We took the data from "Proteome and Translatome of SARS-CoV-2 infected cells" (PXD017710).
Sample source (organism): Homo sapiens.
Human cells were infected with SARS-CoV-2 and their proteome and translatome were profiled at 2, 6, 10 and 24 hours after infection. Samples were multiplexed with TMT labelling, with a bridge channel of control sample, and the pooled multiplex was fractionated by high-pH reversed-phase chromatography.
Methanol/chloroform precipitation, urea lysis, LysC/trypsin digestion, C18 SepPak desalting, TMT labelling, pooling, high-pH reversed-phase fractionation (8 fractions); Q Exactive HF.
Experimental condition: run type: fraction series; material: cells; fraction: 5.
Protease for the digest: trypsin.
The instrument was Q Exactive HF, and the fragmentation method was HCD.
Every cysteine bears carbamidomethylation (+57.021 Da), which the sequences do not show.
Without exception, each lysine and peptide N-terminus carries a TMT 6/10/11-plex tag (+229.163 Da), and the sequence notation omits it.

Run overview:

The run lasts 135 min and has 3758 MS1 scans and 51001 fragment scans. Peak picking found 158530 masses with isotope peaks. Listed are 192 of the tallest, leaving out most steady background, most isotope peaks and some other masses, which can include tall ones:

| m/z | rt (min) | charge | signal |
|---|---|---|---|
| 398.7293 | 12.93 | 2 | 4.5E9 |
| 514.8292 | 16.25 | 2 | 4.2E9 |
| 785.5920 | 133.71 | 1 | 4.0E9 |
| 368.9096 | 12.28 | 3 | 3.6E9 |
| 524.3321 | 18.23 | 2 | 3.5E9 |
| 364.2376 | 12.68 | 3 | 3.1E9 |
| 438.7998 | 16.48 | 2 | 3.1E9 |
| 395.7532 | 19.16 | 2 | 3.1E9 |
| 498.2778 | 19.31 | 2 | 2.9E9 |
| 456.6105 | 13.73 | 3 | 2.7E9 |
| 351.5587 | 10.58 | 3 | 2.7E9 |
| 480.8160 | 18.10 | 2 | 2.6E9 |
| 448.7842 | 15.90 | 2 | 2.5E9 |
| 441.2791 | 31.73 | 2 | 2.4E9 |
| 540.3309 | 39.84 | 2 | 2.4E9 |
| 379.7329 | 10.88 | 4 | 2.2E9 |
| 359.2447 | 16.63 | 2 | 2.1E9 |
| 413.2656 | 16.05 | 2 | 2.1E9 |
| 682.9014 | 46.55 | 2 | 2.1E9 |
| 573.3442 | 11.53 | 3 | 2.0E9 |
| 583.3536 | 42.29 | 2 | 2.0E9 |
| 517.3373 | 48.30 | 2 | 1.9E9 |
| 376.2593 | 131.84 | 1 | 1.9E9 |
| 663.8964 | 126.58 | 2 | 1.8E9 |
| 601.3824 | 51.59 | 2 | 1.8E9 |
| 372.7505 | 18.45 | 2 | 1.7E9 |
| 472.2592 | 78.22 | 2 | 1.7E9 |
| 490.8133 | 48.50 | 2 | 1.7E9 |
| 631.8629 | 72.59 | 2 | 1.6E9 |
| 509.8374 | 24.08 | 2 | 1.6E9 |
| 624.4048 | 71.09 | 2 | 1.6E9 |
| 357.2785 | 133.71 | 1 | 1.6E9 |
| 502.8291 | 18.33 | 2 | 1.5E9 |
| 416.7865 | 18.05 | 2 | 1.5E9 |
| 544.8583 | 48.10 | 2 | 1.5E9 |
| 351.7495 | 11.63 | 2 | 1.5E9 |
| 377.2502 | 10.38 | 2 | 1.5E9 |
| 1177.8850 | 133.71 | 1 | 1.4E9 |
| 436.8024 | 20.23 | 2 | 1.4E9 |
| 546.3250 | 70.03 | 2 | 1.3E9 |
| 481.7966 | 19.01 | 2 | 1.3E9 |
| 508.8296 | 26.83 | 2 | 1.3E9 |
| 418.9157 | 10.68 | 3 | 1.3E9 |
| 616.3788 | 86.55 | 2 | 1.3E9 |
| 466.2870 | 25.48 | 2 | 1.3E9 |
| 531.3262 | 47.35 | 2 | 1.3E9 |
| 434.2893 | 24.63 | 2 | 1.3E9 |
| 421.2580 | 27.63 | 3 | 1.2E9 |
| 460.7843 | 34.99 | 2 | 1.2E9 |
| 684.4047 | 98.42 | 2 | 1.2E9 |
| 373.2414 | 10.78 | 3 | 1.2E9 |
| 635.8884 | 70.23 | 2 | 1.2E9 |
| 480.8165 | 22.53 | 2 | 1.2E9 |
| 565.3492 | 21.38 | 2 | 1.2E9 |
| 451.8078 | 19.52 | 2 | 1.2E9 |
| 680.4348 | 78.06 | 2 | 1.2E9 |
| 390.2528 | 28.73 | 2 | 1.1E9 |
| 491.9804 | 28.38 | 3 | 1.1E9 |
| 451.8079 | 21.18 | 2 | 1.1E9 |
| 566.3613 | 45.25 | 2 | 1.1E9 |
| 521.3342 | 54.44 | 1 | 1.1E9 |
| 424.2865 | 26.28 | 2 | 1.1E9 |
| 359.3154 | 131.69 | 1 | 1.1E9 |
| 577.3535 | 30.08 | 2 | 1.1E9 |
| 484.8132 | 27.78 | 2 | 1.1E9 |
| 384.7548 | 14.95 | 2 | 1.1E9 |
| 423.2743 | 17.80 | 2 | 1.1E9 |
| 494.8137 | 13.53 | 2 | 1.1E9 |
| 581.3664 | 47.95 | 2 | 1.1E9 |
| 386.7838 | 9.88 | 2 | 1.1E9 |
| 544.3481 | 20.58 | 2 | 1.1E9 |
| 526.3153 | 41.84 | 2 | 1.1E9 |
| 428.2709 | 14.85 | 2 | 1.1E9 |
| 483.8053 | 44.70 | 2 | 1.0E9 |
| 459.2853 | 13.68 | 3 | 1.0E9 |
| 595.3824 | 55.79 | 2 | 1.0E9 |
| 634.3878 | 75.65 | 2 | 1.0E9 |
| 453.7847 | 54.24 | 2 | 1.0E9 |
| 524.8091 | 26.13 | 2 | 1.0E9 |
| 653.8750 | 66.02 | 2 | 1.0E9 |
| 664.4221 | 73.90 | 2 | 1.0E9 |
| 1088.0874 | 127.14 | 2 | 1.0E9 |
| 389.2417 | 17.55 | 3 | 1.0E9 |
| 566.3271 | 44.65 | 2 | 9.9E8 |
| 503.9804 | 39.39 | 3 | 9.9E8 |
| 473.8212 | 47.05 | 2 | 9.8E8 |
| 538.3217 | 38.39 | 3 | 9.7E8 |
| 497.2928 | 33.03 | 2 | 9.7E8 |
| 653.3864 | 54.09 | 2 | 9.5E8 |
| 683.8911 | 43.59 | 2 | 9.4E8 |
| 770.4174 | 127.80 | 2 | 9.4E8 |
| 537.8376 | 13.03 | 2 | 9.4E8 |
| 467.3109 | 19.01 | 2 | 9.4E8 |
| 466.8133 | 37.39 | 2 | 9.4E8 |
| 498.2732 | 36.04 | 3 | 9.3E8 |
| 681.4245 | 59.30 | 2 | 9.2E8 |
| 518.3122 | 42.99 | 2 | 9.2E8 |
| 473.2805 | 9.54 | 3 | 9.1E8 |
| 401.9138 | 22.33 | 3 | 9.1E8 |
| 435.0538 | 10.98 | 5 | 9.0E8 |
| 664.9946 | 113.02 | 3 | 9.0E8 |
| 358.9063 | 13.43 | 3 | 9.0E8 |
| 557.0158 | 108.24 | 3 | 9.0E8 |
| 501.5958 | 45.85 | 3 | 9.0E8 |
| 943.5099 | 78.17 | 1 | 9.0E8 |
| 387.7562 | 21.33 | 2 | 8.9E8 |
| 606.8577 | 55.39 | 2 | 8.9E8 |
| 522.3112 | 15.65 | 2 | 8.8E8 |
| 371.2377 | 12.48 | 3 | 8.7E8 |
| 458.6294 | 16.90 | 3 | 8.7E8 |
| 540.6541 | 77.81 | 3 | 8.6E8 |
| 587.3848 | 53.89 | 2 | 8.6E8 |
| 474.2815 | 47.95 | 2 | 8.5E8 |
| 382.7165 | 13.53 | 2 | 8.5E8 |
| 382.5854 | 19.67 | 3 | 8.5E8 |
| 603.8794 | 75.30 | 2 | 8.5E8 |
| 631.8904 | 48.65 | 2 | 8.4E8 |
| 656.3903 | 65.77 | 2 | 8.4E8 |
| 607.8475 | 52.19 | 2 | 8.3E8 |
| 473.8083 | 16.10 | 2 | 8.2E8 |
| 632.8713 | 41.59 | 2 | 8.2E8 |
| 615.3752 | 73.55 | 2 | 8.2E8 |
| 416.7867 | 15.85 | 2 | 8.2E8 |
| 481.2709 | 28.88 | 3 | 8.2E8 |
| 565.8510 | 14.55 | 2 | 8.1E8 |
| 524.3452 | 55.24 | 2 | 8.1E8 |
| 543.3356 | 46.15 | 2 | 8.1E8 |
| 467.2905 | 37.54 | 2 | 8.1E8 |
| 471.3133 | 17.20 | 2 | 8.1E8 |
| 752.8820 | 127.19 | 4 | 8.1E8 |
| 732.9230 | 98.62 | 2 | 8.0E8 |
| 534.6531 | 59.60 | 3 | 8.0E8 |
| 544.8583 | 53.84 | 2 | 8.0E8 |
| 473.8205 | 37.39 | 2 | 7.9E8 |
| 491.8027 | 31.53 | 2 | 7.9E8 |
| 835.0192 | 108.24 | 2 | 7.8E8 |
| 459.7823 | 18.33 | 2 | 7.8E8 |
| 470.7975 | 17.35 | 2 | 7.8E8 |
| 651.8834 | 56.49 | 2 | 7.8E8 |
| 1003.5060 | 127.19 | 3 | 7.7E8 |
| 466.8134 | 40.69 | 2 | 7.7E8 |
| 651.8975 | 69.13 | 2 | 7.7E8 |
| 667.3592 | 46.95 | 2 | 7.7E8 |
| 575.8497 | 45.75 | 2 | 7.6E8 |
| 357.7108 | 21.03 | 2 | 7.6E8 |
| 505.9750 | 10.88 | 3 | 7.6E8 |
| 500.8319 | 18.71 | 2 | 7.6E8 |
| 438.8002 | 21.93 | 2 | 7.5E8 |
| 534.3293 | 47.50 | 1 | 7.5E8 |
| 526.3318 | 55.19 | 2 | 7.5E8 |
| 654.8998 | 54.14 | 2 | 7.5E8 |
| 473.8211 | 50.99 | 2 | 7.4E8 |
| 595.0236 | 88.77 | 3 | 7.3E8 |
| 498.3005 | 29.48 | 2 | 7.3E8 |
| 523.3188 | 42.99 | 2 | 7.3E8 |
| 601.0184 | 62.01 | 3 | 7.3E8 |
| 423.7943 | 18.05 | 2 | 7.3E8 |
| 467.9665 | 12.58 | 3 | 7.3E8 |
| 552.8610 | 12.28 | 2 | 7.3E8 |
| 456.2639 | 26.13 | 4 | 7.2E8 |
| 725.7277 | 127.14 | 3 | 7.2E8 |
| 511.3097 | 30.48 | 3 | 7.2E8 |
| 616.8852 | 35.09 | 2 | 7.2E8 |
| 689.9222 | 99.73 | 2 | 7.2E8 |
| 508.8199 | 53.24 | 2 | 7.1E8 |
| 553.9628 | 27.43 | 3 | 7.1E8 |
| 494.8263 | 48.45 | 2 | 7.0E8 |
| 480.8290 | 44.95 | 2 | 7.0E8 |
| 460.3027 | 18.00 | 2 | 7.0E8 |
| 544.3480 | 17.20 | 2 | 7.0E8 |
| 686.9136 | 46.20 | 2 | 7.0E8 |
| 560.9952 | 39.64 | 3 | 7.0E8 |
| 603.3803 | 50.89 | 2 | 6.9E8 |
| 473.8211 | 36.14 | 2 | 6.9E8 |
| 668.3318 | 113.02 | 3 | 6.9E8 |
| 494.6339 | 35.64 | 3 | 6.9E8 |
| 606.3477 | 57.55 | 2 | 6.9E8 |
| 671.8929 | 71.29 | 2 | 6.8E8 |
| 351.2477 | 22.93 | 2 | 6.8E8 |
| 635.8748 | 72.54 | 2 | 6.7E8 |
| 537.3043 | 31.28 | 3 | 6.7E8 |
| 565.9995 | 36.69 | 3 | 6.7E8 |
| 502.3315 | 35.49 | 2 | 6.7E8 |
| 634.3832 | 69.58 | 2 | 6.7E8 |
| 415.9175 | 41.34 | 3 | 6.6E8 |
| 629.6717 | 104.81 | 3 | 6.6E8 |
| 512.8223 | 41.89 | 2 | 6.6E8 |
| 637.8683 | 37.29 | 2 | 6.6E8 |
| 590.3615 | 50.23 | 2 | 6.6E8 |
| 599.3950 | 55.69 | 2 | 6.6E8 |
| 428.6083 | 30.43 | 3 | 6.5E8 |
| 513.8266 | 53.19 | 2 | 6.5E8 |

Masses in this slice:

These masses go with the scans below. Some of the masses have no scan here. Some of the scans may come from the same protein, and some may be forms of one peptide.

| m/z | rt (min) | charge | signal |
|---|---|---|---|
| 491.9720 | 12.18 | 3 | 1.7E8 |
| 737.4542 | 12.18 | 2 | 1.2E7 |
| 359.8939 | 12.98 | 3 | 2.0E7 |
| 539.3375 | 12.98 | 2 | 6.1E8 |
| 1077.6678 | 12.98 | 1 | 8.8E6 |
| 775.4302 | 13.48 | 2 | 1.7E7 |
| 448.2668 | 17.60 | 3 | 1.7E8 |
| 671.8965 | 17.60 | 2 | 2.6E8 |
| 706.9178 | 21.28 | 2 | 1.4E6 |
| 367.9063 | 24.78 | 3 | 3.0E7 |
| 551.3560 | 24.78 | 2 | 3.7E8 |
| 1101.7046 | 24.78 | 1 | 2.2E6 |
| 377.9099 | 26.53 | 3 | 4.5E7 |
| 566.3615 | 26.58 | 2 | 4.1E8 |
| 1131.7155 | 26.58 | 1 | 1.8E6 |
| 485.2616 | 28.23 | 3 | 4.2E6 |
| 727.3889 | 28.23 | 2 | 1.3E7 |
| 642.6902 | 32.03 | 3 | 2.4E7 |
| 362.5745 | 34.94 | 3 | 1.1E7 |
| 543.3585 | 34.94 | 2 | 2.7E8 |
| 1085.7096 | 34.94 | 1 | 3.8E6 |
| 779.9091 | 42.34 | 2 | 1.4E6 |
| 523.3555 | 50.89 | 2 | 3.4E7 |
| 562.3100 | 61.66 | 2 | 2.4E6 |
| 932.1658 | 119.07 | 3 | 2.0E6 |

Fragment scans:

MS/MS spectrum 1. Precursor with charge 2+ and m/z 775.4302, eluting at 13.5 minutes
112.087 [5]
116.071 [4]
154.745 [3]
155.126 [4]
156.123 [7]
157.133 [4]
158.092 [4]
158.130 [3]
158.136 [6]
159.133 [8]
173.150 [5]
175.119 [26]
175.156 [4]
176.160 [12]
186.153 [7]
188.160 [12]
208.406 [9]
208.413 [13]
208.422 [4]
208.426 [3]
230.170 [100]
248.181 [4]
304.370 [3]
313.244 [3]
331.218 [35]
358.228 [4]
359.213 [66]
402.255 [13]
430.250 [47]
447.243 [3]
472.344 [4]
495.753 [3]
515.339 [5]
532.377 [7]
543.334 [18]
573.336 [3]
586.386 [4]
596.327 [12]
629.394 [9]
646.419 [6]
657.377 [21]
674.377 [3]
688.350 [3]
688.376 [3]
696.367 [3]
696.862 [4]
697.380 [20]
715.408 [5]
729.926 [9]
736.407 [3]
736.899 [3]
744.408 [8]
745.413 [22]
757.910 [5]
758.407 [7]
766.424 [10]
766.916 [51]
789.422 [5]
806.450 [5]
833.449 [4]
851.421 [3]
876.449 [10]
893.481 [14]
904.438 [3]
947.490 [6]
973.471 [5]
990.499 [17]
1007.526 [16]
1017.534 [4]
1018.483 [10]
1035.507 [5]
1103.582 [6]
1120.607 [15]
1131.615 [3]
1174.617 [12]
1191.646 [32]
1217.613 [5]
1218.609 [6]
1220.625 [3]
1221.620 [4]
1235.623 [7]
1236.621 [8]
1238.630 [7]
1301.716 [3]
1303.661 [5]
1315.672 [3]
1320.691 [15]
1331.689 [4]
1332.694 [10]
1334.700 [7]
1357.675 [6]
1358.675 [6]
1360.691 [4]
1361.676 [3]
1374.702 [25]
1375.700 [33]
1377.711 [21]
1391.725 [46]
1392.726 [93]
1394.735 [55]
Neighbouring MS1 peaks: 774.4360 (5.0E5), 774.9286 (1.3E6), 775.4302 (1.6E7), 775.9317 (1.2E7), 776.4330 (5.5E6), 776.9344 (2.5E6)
Likeliest peptide: EALNSCNKR (high)
From: Nucleolin (NCL, P19338)
Peak assignments: 175.12 = y1, 532.38 = y2, 646.42 = y3, 806.45 = y4, 893.48 = y5, 447.24 = y5^2, 1007.53 = y6, 1120.61 = y7, 1191.65 = y8, 596.33 = y8^2, 359.21 = b1, 430.25 = b2, 543.33 = b3, 657.38 = b4, 744.41 = b5, 904.44 = b6, 1018.48 = b7, 688.38 = b8^2, 158.09 = y1-NH3, 629.39 = y3-NH3, 789.42 = y4-NH3, 876.45 = y5-NH3, 990.50 = y6-NH3, 495.75 = y6-NH3^2, 1103.58 = y7-NH3, 1174.62 = y8-NH3, 331.22 = a1, 402.26 = a2, 515.34 = a3, 766.42 = precursor-H2O^2, 766.92 = precursor-NH3^2, 112.09 = imm. R-NH3, 230.17 = whole tag

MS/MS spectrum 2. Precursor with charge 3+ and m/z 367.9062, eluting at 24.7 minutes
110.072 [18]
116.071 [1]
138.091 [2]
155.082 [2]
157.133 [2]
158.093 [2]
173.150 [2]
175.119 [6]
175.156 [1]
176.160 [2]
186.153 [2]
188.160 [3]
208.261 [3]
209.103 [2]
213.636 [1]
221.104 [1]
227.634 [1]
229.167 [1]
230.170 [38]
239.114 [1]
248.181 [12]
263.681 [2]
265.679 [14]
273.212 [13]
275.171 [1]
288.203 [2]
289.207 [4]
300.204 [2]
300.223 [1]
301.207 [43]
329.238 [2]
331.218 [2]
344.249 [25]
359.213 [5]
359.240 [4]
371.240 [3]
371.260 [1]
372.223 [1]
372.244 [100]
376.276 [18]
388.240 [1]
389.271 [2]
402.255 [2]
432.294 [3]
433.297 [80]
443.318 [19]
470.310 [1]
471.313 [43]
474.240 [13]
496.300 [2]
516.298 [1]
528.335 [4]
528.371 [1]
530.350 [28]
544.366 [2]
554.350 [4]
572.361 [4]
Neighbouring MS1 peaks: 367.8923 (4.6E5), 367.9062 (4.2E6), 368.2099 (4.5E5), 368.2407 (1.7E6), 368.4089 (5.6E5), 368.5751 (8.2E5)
Likeliest peptide: AAVTPGK (fairly high)
From: Nucleolin (NCL, P19338)
Peak assignments: 376.28 = y1, 433.30 = y2, 530.35 = y3, 265.68 = y3^2, 301.21 = b1, 372.24 = b2, 471.31 = b3, 572.36 = b4, 554.35 = b4-H2O, 273.21 = a1, 344.25 = a2, 443.32 = a3, 544.37 = a4, 155.08 = int PG, 230.17 = whole tag

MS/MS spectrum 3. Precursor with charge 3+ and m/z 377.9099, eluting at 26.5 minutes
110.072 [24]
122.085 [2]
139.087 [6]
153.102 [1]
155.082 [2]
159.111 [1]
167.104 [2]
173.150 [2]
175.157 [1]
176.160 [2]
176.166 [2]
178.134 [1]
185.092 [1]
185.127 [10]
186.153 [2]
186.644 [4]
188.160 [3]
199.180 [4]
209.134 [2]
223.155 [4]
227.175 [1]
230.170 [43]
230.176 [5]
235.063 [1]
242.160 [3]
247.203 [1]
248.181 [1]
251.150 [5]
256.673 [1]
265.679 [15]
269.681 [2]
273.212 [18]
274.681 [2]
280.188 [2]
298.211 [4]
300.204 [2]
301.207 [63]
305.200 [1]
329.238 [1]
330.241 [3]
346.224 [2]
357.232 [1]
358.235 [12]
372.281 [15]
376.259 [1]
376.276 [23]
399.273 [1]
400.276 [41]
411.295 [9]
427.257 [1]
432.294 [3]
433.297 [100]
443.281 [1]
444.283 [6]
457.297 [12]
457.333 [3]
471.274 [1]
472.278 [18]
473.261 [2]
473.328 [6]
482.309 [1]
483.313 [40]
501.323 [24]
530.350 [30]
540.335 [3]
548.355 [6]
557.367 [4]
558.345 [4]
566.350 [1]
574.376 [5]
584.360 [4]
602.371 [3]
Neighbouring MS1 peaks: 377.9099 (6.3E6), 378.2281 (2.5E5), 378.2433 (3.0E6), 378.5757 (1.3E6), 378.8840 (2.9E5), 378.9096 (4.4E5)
Likeliest peptide: AVTTPGK (high)
From: Nucleolin (NCL, P19338)
Peak assignments: 376.28 = y1, 433.30 = y2, 530.35 = y3, 265.68 = y3^2, 301.21 = b1, 400.28 = b2, 501.32 = b3, 602.37 = b4, 483.31 = b3-H2O, 584.36 = b4-H2O, 273.21 = a1, 372.28 = a2, 473.33 = a3, 574.38 = a4, 155.08 = int PG, 230.17 = whole tag

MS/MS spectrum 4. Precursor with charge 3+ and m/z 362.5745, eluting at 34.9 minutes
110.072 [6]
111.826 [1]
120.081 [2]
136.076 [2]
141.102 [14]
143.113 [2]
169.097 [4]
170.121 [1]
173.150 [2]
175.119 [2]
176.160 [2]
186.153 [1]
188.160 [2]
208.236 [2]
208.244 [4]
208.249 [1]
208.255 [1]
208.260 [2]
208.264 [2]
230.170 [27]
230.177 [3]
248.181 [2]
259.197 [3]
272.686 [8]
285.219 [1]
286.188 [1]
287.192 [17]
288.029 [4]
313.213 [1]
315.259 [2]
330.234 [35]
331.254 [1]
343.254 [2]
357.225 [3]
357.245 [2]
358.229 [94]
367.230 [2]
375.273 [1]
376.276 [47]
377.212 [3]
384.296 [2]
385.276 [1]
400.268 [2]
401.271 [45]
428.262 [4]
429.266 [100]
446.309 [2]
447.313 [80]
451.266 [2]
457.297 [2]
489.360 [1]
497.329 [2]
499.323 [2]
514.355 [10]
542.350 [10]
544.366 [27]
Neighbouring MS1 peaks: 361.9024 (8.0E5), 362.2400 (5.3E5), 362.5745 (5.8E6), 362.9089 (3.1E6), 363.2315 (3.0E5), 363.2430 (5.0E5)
Likeliest peptide: GAAIPAK (high)
From: Nucleolin (NCL, P19338)
Peak assignments: 376.28 = y1, 447.31 = y2, 544.37 = y3, 272.69 = y3^2, 400.27 = y6^2, 287.19 = b1, 358.23 = b2, 429.27 = b3, 542.35 = b4, 259.20 = a1, 330.23 = a2, 401.27 = a3, 514.36 = a4, 141.10 = int PA-CO, 169.10 = int PA, 230.17 = whole tag

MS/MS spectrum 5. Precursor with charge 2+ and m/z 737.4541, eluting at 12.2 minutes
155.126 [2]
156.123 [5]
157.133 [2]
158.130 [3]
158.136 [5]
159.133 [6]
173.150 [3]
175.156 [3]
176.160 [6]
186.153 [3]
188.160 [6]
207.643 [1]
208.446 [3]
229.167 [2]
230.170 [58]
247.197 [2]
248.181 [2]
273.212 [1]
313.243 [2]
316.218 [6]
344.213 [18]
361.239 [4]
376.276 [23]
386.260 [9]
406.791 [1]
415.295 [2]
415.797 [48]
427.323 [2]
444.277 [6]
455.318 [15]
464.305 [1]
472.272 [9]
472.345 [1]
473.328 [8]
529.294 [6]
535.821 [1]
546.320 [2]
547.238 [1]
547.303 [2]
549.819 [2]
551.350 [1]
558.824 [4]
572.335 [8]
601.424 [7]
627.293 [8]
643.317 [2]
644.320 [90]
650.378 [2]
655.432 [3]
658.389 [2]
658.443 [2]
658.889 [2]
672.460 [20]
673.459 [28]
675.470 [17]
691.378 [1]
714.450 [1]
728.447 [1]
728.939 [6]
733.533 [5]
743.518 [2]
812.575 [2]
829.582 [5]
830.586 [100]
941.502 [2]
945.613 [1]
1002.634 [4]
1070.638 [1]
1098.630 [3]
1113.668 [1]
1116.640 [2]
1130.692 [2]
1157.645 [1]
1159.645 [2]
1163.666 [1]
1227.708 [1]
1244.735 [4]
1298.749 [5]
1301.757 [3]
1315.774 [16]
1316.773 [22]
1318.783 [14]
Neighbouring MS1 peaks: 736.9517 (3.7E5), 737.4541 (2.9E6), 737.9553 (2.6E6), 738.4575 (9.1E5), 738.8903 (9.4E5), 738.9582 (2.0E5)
Likeliest peptide: NQGDPKK (high)
From: Nucleolin (NCL, P19338)
Peak assignments: 376.28 = y1, 733.53 = y2, 830.59 = y3, 945.61 = y4, 1002.63 = y5, 1130.69 = y6, 344.21 = b1, 472.27 = b2, 529.29 = b3, 644.32 = b4, 1098.63 = b6, 549.82 = b6^2, 812.58 = y3-H2O, 464.31 = y4-H2O^2, 1113.67 = y6-NH3, 627.29 = b4-NH3, 316.22 = a1, 444.28 = a2, 1070.64 = a6, 728.45 = precursor-H2O^2, 728.94 = precursor-NH3^2, 427.32 = int PK-CO, 455.32 = int PK, 230.17 = whole tag

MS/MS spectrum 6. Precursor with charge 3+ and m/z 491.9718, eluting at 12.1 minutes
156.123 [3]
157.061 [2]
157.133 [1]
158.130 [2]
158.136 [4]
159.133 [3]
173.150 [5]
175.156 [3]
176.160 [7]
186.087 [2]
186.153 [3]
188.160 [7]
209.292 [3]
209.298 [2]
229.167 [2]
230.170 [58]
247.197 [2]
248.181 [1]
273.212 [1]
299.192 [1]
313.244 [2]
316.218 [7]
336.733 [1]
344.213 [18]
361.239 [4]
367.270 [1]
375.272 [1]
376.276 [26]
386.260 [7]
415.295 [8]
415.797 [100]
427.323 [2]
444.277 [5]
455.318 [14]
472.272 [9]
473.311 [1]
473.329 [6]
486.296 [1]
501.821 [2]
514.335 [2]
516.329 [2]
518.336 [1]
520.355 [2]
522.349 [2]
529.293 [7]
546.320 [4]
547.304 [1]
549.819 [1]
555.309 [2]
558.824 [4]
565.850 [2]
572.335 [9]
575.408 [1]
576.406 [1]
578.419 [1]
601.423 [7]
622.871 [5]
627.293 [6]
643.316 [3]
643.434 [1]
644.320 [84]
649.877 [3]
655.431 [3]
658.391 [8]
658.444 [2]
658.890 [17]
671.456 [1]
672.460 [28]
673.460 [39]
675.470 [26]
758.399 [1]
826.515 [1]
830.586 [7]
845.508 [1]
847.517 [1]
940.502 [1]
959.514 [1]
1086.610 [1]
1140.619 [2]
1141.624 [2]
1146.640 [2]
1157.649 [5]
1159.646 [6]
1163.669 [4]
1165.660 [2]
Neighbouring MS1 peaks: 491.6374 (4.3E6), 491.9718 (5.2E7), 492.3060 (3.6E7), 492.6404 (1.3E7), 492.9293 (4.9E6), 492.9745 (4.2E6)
The same neutral mass as scan 5, at another charge and at about the same time. Recurring here: scan 5's b1, b2, b3, b4, b6^2, y1 and y3.
Likeliest peptide: NQGDPKK (high)
From: Nucleolin (NCL, P19338)
Peak assignments: 376.28 = y1, 367.27 = y2^2, 830.59 = y3, 415.80 = y3^2, 473.31 = y4^2, 501.82 = y5^2, 565.85 = y6^2, 344.21 = b1, 472.27 = b2, 529.29 = b3, 644.32 = b4, 549.82 = b6^2, 627.29 = b4-NH3, 316.22 = a1, 444.28 = a2, 486.30 = precursor-NH3^3, 186.09 = int QG, 427.32 = int PK-CO, 455.32 = int PK, 230.17 = whole tag

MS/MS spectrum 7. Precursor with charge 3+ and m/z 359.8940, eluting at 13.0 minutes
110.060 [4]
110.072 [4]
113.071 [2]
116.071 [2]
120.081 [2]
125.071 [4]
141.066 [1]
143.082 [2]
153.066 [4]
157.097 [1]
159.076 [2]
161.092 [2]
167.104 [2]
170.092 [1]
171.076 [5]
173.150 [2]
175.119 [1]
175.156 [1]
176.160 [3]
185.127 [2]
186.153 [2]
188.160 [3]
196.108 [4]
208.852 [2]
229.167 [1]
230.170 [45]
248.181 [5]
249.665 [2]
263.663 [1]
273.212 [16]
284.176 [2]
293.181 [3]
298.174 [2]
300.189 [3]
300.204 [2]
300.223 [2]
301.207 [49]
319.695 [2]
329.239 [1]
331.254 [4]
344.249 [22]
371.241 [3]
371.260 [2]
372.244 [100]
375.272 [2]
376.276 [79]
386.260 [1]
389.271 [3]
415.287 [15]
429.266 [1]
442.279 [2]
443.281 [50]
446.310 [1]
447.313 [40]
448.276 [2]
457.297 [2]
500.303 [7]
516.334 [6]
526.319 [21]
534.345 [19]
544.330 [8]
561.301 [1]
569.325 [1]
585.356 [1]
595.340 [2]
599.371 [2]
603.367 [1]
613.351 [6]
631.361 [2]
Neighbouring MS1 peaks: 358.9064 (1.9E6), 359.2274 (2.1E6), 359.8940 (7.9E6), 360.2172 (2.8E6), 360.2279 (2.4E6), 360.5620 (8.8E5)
Likeliest peptide: AAATSAK (high)
From: Nucleolin (NCL, P19338)
Peak assignments: 376.28 = y1, 447.31 = y2, 534.35 = y3, 301.21 = b1, 372.24 = b2, 443.28 = b3, 544.33 = b4, 631.36 = b5, 516.33 = y3-H2O, 526.32 = b4-H2O, 613.35 = b5-H2O, 273.21 = a1, 344.25 = a2, 415.29 = a3, 603.37 = a5, 141.07 = int SA-H2O, 143.08 = int AA, 159.08 = int SA, 230.17 = whole tag

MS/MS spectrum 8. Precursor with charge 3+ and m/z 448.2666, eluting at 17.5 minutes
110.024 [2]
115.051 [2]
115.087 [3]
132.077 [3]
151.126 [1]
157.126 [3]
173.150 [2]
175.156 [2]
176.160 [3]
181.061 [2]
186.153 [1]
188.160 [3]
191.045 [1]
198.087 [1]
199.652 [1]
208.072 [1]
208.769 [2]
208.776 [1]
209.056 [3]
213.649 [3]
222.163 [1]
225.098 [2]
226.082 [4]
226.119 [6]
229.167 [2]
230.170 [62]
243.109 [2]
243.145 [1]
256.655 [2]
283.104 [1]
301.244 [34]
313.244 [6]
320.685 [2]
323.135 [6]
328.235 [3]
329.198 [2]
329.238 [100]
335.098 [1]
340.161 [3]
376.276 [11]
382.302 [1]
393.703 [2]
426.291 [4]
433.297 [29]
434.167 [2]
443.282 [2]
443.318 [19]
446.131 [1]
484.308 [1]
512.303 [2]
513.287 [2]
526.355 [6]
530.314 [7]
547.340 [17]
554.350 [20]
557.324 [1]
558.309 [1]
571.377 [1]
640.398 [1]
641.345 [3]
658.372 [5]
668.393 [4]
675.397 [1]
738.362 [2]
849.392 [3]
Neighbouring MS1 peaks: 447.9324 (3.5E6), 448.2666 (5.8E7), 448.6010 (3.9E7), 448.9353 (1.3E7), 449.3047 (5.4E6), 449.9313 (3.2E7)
Likeliest peptide: VPQNQNGK (high)
From: Nucleolin (NCL, P19338)
Peak assignments: 376.28 = y1, 433.30 = y2, 547.34 = y3, 675.40 = y4, 329.24 = b1, 426.29 = b2, 554.35 = b3, 668.39 = b4, 530.31 = y3-NH3, 658.37 = y4-NH3, 301.24 = a1, 526.36 = a3, 640.40 = a4, 226.12 = int PQ, 243.11 = int QN, 340.16 = int PQN, 230.17 = whole tag

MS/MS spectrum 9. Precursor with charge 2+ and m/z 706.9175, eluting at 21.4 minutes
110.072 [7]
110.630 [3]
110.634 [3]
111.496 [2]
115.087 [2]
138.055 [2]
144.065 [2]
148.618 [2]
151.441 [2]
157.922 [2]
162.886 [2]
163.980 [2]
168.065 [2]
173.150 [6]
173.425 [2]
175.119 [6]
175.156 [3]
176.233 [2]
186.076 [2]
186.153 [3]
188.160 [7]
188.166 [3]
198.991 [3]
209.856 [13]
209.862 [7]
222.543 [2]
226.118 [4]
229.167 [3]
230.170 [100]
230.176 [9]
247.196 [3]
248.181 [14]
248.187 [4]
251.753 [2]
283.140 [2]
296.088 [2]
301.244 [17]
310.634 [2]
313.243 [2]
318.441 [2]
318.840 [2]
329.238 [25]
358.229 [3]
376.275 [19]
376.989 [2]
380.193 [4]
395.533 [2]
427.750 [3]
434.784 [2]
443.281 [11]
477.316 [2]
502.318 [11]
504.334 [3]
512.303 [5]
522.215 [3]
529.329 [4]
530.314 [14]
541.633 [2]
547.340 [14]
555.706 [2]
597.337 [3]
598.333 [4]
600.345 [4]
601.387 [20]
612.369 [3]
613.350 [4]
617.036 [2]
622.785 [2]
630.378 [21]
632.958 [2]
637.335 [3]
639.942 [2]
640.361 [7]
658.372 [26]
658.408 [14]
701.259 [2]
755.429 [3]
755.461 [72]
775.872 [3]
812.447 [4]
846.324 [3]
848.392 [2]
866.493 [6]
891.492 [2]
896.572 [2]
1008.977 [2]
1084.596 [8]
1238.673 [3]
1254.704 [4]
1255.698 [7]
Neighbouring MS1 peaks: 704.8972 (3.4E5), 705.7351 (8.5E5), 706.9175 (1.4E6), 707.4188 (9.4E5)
Likeliest peptide: VNSQPGPQK (high)
From: Ubiquitin-associated and SH3 domain-containing protein B (UBASH3B, Q8TF42)
Peak assignments: 376.28 = y1, 504.33 = y2, 601.39 = y3, 658.41 = y4, 755.46 = y5, 1084.60 = y8, 329.24 = b1, 443.28 = b2, 530.31 = b3, 658.37 = b4, 755.43 = b5, 812.45 = b6, 866.49 = y6-NH3, 512.30 = b3-H2O, 640.36 = b4-H2O, 891.49 = b7-H2O, 301.24 = a1, 502.32 = a3, 630.38 = a4, 226.12 = int QP, 283.14 = int QPG, 380.19 = int QPGP, 230.17 = whole tag

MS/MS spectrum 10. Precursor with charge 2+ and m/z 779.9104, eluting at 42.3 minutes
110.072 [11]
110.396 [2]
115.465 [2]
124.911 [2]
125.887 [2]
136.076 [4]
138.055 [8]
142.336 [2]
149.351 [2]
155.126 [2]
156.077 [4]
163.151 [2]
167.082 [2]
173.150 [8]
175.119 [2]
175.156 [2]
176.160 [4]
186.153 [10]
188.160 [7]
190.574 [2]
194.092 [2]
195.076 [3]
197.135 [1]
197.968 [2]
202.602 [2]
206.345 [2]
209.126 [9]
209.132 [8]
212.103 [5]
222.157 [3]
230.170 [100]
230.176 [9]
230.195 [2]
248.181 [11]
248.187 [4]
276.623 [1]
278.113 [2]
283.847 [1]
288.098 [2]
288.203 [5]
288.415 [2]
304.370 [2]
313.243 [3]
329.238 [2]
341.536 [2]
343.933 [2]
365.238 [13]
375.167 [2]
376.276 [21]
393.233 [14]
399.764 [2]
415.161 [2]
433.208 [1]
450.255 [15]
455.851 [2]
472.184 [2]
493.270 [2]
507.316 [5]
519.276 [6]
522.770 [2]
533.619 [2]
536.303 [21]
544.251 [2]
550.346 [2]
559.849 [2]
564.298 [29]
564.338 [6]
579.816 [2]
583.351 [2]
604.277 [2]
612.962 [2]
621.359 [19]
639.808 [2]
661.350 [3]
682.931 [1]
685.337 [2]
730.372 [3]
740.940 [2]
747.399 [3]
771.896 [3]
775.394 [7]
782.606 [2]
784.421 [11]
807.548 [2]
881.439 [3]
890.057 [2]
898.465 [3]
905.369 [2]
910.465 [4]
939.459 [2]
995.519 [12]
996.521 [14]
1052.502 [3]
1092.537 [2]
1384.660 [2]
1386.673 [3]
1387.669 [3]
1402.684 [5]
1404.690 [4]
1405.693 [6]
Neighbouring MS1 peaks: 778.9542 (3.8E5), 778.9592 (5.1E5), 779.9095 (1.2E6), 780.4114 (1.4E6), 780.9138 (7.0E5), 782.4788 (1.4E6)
Likeliest peptide: YGNPNYGGMK (high)
From: Nuclear cap-binding protein subunit 3 (NCBP3, Q53F19)
Peak assignments: 376.28 = y1, 507.32 = y2, 564.34 = y3, 621.36 = y4, 784.42 = y5, 898.47 = y6, 995.52 = y7, 393.23 = b1, 450.26 = b2, 564.30 = b3, 661.35 = b4, 775.39 = b5, 1052.50 = b8, 881.44 = y6-NH3, 1092.54 = y8-NH3, 365.24 = a1, 536.30 = a3, 747.40 = a5, 278.11 = int YGG, 375.17 = int PNY, 136.08 = imm. Y, 230.17 = whole tag, 996.52 = y7+i

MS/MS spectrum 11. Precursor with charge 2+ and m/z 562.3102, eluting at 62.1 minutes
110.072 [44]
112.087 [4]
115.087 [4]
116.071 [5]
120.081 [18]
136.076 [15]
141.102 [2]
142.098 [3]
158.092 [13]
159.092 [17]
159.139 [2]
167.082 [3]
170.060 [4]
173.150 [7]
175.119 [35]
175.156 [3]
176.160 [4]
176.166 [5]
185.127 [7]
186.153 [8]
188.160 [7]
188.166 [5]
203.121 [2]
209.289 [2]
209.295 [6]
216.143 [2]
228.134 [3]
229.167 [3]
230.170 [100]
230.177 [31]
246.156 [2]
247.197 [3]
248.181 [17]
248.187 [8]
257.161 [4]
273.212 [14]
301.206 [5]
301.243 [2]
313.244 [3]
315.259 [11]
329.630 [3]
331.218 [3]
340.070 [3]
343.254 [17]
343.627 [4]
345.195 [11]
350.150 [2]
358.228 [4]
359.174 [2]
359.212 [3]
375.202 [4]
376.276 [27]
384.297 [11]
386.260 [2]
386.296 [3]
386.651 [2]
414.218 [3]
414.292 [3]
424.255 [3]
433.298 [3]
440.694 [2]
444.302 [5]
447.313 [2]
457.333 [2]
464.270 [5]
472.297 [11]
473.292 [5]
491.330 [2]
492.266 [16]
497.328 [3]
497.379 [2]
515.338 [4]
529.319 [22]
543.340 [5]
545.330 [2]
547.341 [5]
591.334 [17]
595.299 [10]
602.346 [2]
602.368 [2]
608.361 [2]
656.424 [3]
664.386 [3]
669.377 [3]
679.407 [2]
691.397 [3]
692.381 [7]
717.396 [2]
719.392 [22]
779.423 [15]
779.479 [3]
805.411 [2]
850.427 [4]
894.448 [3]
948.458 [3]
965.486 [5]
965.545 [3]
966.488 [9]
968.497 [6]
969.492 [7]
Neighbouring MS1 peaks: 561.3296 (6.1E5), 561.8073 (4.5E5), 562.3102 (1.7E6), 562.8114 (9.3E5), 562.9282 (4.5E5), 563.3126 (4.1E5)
Likeliest peptide: DFVQMVR (fairly high)
From: Ubiquitin-associated and SH3 domain-containing protein B (UBASH3B, Q8TF42)
Peak assignments: 175.12 = y1, 779.42 = y6, 345.20 = b1, 492.27 = b2, 591.33 = b3, 719.39 = b4, 850.43 = b5, 158.09 = y1-NH3, 257.16 = y2-NH3, 464.27 = a2, 691.40 = a4, 359.17 = int VQM, 375.20 = int FVQ, 112.09 = imm. R-NH3, 120.08 = imm. F, 230.17 = whole tag

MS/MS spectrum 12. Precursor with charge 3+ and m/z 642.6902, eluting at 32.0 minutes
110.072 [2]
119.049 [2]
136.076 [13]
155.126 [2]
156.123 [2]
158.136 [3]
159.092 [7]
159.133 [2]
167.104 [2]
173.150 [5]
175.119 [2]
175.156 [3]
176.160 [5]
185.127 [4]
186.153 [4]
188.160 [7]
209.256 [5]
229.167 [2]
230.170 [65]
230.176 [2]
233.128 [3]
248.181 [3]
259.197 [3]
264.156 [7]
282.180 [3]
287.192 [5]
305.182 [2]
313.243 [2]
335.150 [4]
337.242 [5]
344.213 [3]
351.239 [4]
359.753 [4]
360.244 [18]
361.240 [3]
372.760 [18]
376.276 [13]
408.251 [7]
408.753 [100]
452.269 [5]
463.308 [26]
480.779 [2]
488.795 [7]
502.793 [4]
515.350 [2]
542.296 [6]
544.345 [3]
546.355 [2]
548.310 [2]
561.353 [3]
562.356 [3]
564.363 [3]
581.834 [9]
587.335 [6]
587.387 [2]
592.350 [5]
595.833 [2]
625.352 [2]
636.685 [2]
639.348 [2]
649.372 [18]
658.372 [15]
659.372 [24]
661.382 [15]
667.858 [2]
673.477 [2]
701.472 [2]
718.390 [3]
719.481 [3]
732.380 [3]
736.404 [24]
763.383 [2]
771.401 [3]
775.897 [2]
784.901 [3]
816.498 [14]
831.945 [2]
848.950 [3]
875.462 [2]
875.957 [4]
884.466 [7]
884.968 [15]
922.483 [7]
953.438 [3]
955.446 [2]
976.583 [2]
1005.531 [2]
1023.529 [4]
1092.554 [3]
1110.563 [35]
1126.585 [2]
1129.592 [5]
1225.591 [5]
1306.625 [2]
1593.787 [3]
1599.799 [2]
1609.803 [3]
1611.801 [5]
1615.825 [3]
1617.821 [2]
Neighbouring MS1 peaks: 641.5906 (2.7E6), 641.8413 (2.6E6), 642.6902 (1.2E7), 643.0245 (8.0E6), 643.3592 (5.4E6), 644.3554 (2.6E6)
Likeliest peptide: GGKN[Deamidated]STWSGESK (high)
From: Nucleolin (NCL, P19338)
Peak assignments: 376.28 = y1, 463.31 = y2, 592.35 = y3, 649.37 = y4, 736.40 = y5, 922.48 = y6, 1023.53 = y7, 1110.56 = y8, 1225.59 = y9, 287.19 = b1, 344.21 = b2, 701.47 = b3, 351.24 = b3^2, 816.50 = b4, 408.75 = b4^2, 452.27 = b5^2, 502.79 = b6^2, 595.83 = b7^2, 639.35 = b8^2, 667.86 = b9^2, 732.38 = b10^2, 775.90 = b11^2, 718.39 = y5-H2O, 1092.55 = y8-H2O, 259.20 = a1, 673.48 = a3, 636.69 = precursor-H2O^3, 159.09 = imm. W, 230.17 = whole tag

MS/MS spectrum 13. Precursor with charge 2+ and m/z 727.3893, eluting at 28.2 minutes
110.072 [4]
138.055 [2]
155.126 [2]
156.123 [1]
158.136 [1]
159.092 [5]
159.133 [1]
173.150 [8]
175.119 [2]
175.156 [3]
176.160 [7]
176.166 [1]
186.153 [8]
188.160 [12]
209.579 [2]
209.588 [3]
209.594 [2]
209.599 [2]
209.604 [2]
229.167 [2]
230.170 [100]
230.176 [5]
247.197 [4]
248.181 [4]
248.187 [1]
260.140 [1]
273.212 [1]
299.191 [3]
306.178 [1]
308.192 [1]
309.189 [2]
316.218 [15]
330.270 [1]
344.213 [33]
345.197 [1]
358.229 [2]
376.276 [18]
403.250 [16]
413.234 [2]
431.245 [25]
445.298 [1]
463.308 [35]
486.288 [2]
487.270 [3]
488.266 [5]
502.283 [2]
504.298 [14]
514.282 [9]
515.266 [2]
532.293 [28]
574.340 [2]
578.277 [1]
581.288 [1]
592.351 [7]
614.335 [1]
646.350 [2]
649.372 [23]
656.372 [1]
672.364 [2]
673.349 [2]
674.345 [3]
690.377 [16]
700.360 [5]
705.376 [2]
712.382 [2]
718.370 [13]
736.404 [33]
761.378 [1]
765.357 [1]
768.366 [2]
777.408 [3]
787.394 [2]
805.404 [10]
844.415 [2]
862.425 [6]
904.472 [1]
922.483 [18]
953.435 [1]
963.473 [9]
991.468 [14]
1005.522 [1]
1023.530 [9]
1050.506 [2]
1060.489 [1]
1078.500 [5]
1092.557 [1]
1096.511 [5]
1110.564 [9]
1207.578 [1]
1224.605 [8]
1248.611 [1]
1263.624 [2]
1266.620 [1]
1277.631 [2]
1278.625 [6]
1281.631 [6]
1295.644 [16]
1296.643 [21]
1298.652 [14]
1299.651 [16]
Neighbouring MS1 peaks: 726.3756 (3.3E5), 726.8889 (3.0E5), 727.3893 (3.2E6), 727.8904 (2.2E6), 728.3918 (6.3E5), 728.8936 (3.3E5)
Compared with scan 12, the neutral mass is about 472.28 Da lighter. The peaks in common include that scan's y1, y2, y3, y4, y5, y6, y7 and y8. Shifted by that mass: scan 12's b4 to 344.21 (b1 here).
Likeliest peptide: NSTWSGESK (high)
From: Nucleolin (NCL, P19338)
Peak assignments: 376.28 = y1, 463.31 = y2, 592.35 = y3, 649.37 = y4, 736.40 = y5, 922.48 = y6, 1023.53 = y7, 1110.56 = y8, 344.21 = b1, 431.25 = b2, 532.29 = b3, 718.37 = b4, 805.40 = b5, 862.43 = b6, 991.47 = b7, 1078.50 = b8, 445.30 = y2-H2O, 574.34 = y3-H2O, 904.47 = y6-H2O, 1005.52 = y7-H2O, 1092.56 = y8-H2O, 413.23 = b2-H2O, 514.28 = b3-H2O, 515.27 = b3-NH3, 700.36 = b4-H2O, 787.39 = b5-H2O, 844.42 = b6-H2O, 1060.49 = b8-H2O, 316.22 = a1, 403.25 = a2, 504.30 = a3, 690.38 = a4, 777.41 = a5, 963.47 = a7, 1050.51 = a8, 159.09 = imm. W, 230.17 = whole tag

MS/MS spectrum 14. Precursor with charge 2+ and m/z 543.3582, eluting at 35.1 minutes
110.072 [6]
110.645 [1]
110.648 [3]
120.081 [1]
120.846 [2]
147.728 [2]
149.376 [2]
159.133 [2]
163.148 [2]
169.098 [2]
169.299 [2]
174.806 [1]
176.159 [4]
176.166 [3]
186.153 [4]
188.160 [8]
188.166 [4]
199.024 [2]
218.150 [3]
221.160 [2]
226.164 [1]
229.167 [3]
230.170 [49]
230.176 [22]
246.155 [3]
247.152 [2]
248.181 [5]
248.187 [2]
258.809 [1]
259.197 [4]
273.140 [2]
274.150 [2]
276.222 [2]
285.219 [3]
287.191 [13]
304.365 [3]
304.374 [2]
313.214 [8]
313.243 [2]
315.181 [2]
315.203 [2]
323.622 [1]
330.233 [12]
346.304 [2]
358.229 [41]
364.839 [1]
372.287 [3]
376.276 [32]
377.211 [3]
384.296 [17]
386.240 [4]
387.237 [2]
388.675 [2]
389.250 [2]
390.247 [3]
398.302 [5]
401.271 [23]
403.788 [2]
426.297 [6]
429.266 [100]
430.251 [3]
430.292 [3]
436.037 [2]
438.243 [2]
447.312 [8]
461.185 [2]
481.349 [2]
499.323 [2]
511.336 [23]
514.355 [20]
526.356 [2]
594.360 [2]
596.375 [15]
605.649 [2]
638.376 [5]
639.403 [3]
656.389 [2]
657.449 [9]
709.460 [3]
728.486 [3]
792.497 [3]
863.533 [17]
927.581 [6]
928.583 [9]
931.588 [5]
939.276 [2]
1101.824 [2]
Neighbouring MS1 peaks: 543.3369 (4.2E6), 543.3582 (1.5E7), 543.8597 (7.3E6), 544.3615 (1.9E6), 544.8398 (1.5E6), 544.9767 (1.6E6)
The same neutral mass as scan 4, in a different charge state and at about the same time. Shared peaks include that scan's b1, b2, b3, y1 and y2.
Likeliest peptide: GAAIPAK (fairly high)
From: Nucleolin (NCL, P19338)
Peak assignments: 376.28 = y1, 447.31 = y2, 657.45 = y4, 728.49 = y5, 287.19 = b1, 358.23 = b2, 429.27 = b3, 639.40 = b5, 526.36 = y3-H2O, 259.20 = a1, 330.23 = a2, 401.27 = a3, 169.10 = int PA, 230.17 = whole tag

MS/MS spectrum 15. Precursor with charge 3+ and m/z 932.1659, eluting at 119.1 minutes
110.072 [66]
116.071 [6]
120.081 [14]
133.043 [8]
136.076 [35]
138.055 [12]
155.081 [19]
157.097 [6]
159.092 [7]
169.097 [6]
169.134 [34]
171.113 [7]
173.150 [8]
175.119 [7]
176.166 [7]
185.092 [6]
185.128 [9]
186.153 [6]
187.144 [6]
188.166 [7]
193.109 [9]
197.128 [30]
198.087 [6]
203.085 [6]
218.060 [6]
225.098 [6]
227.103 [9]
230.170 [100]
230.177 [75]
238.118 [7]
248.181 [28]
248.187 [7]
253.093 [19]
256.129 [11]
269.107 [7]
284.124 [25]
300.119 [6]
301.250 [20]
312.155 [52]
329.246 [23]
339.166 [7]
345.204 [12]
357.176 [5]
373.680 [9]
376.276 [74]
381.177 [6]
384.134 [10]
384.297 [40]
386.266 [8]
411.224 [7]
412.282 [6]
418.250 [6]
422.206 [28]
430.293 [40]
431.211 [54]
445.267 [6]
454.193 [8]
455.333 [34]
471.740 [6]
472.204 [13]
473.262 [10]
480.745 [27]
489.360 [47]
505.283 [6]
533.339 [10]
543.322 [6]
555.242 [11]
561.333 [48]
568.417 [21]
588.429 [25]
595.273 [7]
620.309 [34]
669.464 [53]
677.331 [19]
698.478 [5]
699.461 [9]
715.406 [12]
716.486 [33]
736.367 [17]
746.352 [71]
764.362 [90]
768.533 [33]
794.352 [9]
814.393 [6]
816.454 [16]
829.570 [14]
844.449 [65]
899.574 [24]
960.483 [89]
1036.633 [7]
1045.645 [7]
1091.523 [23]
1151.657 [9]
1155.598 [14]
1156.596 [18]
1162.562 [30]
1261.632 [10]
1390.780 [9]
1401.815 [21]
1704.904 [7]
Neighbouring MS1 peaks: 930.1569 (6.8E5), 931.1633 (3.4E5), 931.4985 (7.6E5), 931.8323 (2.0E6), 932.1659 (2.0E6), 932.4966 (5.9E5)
Likeliest peptide: STSDGSPVMAVMPGTTDTIQVLK isolated at M+1 (high)
From: Endoribonuclease Dicer (DICER1, Q9UPY3)
Peak assignments: 376.28 = y1, 489.36 = y2, 588.43 = y3, 716.49 = y4, 829.57 = y5, 1045.65 = y7, 1401.82 = y11, 418.25 = b2, 505.28 = b3, 620.31 = b4, 677.33 = b5, 764.36 = b6, 960.48 = b8, 1091.52 = b9, 1162.56 = b10, 1261.63 = b11, 698.48 = y4-H2O, 699.46 = y4-NH3, 746.35 = b6-H2O, 736.37 = a6, 238.12 = int PGT-H2O, 256.13 = int PGT, 357.18 = int PGTT, 431.21 = int TDTI, 472.20 = int PGTTD, 230.17 = whole tag

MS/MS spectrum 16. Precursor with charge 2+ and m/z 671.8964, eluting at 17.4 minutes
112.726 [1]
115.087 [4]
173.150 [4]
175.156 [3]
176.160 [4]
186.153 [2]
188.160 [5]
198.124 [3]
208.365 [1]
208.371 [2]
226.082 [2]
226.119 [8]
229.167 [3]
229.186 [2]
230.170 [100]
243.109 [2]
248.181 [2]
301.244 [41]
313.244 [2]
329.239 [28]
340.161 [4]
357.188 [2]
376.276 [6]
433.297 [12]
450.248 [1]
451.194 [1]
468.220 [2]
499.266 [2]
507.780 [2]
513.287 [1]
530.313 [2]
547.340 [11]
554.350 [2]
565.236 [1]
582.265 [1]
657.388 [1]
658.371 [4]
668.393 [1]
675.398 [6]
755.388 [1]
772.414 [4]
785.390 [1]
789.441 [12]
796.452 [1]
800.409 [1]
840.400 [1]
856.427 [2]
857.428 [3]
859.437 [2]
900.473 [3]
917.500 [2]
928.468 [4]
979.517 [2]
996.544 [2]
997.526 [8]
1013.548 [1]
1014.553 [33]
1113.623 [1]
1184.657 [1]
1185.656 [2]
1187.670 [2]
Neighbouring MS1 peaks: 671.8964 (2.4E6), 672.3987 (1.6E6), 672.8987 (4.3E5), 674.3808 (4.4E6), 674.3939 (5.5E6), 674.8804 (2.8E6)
The same neutral mass as scan 8, at another charge and at about the same time. The peaks in common include that scan's b1, b3, b4, y1, y2, y3 and y4.
Likeliest peptide: VPQNQNGK (high)
From: Nucleolin (NCL, P19338)
Peak assignments: 376.28 = y1, 433.30 = y2, 547.34 = y3, 675.40 = y4, 789.44 = y5, 917.50 = y6, 1014.55 = y7, 507.78 = y7^2, 329.24 = b1, 554.35 = b3, 668.39 = b4, 796.45 = b5, 530.31 = y3-NH3, 657.39 = y4-H2O, 658.37 = y4-NH3, 772.41 = y5-NH3, 900.47 = y6-NH3, 997.53 = y7-NH3, 499.27 = y7-NH3^2, 301.24 = a1, 198.12 = int PQ-CO, 226.12 = int PQ, 243.11 = int QN, 340.16 = int PQN, 468.22 = int PQNQ, 582.27 = int PQNQN, 230.17 = whole tag

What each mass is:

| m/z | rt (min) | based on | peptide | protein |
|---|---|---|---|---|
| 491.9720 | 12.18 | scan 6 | NQGDPKK | NCL |
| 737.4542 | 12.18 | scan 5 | NQGDPKK | NCL |
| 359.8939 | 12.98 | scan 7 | AAATSAK | NCL |
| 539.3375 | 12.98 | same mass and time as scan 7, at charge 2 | AAATSAK | NCL |
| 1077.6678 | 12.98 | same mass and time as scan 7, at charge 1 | AAATSAK | NCL |
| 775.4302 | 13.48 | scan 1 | EALNSCNKR | NCL |
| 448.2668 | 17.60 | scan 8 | VPQNQNGK | NCL |
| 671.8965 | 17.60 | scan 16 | VPQNQNGK | NCL |
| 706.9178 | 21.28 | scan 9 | VNSQPGPQK | UBASH3B |
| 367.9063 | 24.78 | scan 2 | AAVTPGK | NCL |
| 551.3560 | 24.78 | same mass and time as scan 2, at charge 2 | AAVTPGK | NCL |
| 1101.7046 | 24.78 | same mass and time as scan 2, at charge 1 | AAVTPGK | NCL |
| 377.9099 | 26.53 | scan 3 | AVTTPGK | NCL |
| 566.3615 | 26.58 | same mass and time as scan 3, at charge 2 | AVTTPGK | NCL |
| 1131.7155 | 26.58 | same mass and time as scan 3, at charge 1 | AVTTPGK | NCL |
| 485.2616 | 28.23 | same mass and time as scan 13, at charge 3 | NSTWSGESK | NCL |
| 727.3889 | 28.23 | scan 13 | NSTWSGESK | NCL |
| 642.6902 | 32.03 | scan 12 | GGKN[Deamidated]STWSGESK | NCL |
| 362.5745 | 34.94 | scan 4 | GAAIPAK | NCL |
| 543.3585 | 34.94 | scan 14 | GAAIPAK | NCL |
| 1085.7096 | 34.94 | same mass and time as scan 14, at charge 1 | GAAIPAK | NCL |
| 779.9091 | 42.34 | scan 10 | YGNPNYGGMK | NCBP3 |
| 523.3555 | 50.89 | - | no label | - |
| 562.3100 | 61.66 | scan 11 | DFVQMVR | UBASH3B |
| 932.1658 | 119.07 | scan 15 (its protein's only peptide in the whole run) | STSDGSPVMAVMPGTTDTIQVLK isolated at M+1 | DICER1 (rests on one peptide) |

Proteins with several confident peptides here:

- Scans 1, 2, 3, 4, 5, 6, 7, 8, 12, 13, 14 and 16: 9 peptides of Nucleolin (NCL, P19338). These scans cover residues 10-16, 56-62, 81-87, 103-109, 126-132, 475-486, 514-521 and 538-546 of its 710 residues.
- Scans 9 and 11: 2 peptides of Ubiquitin-associated and SH3 domain-containing protein B (UBASH3B, Q8TF42). These scans cover residues 375-383 and 597-603 of its 649 residues.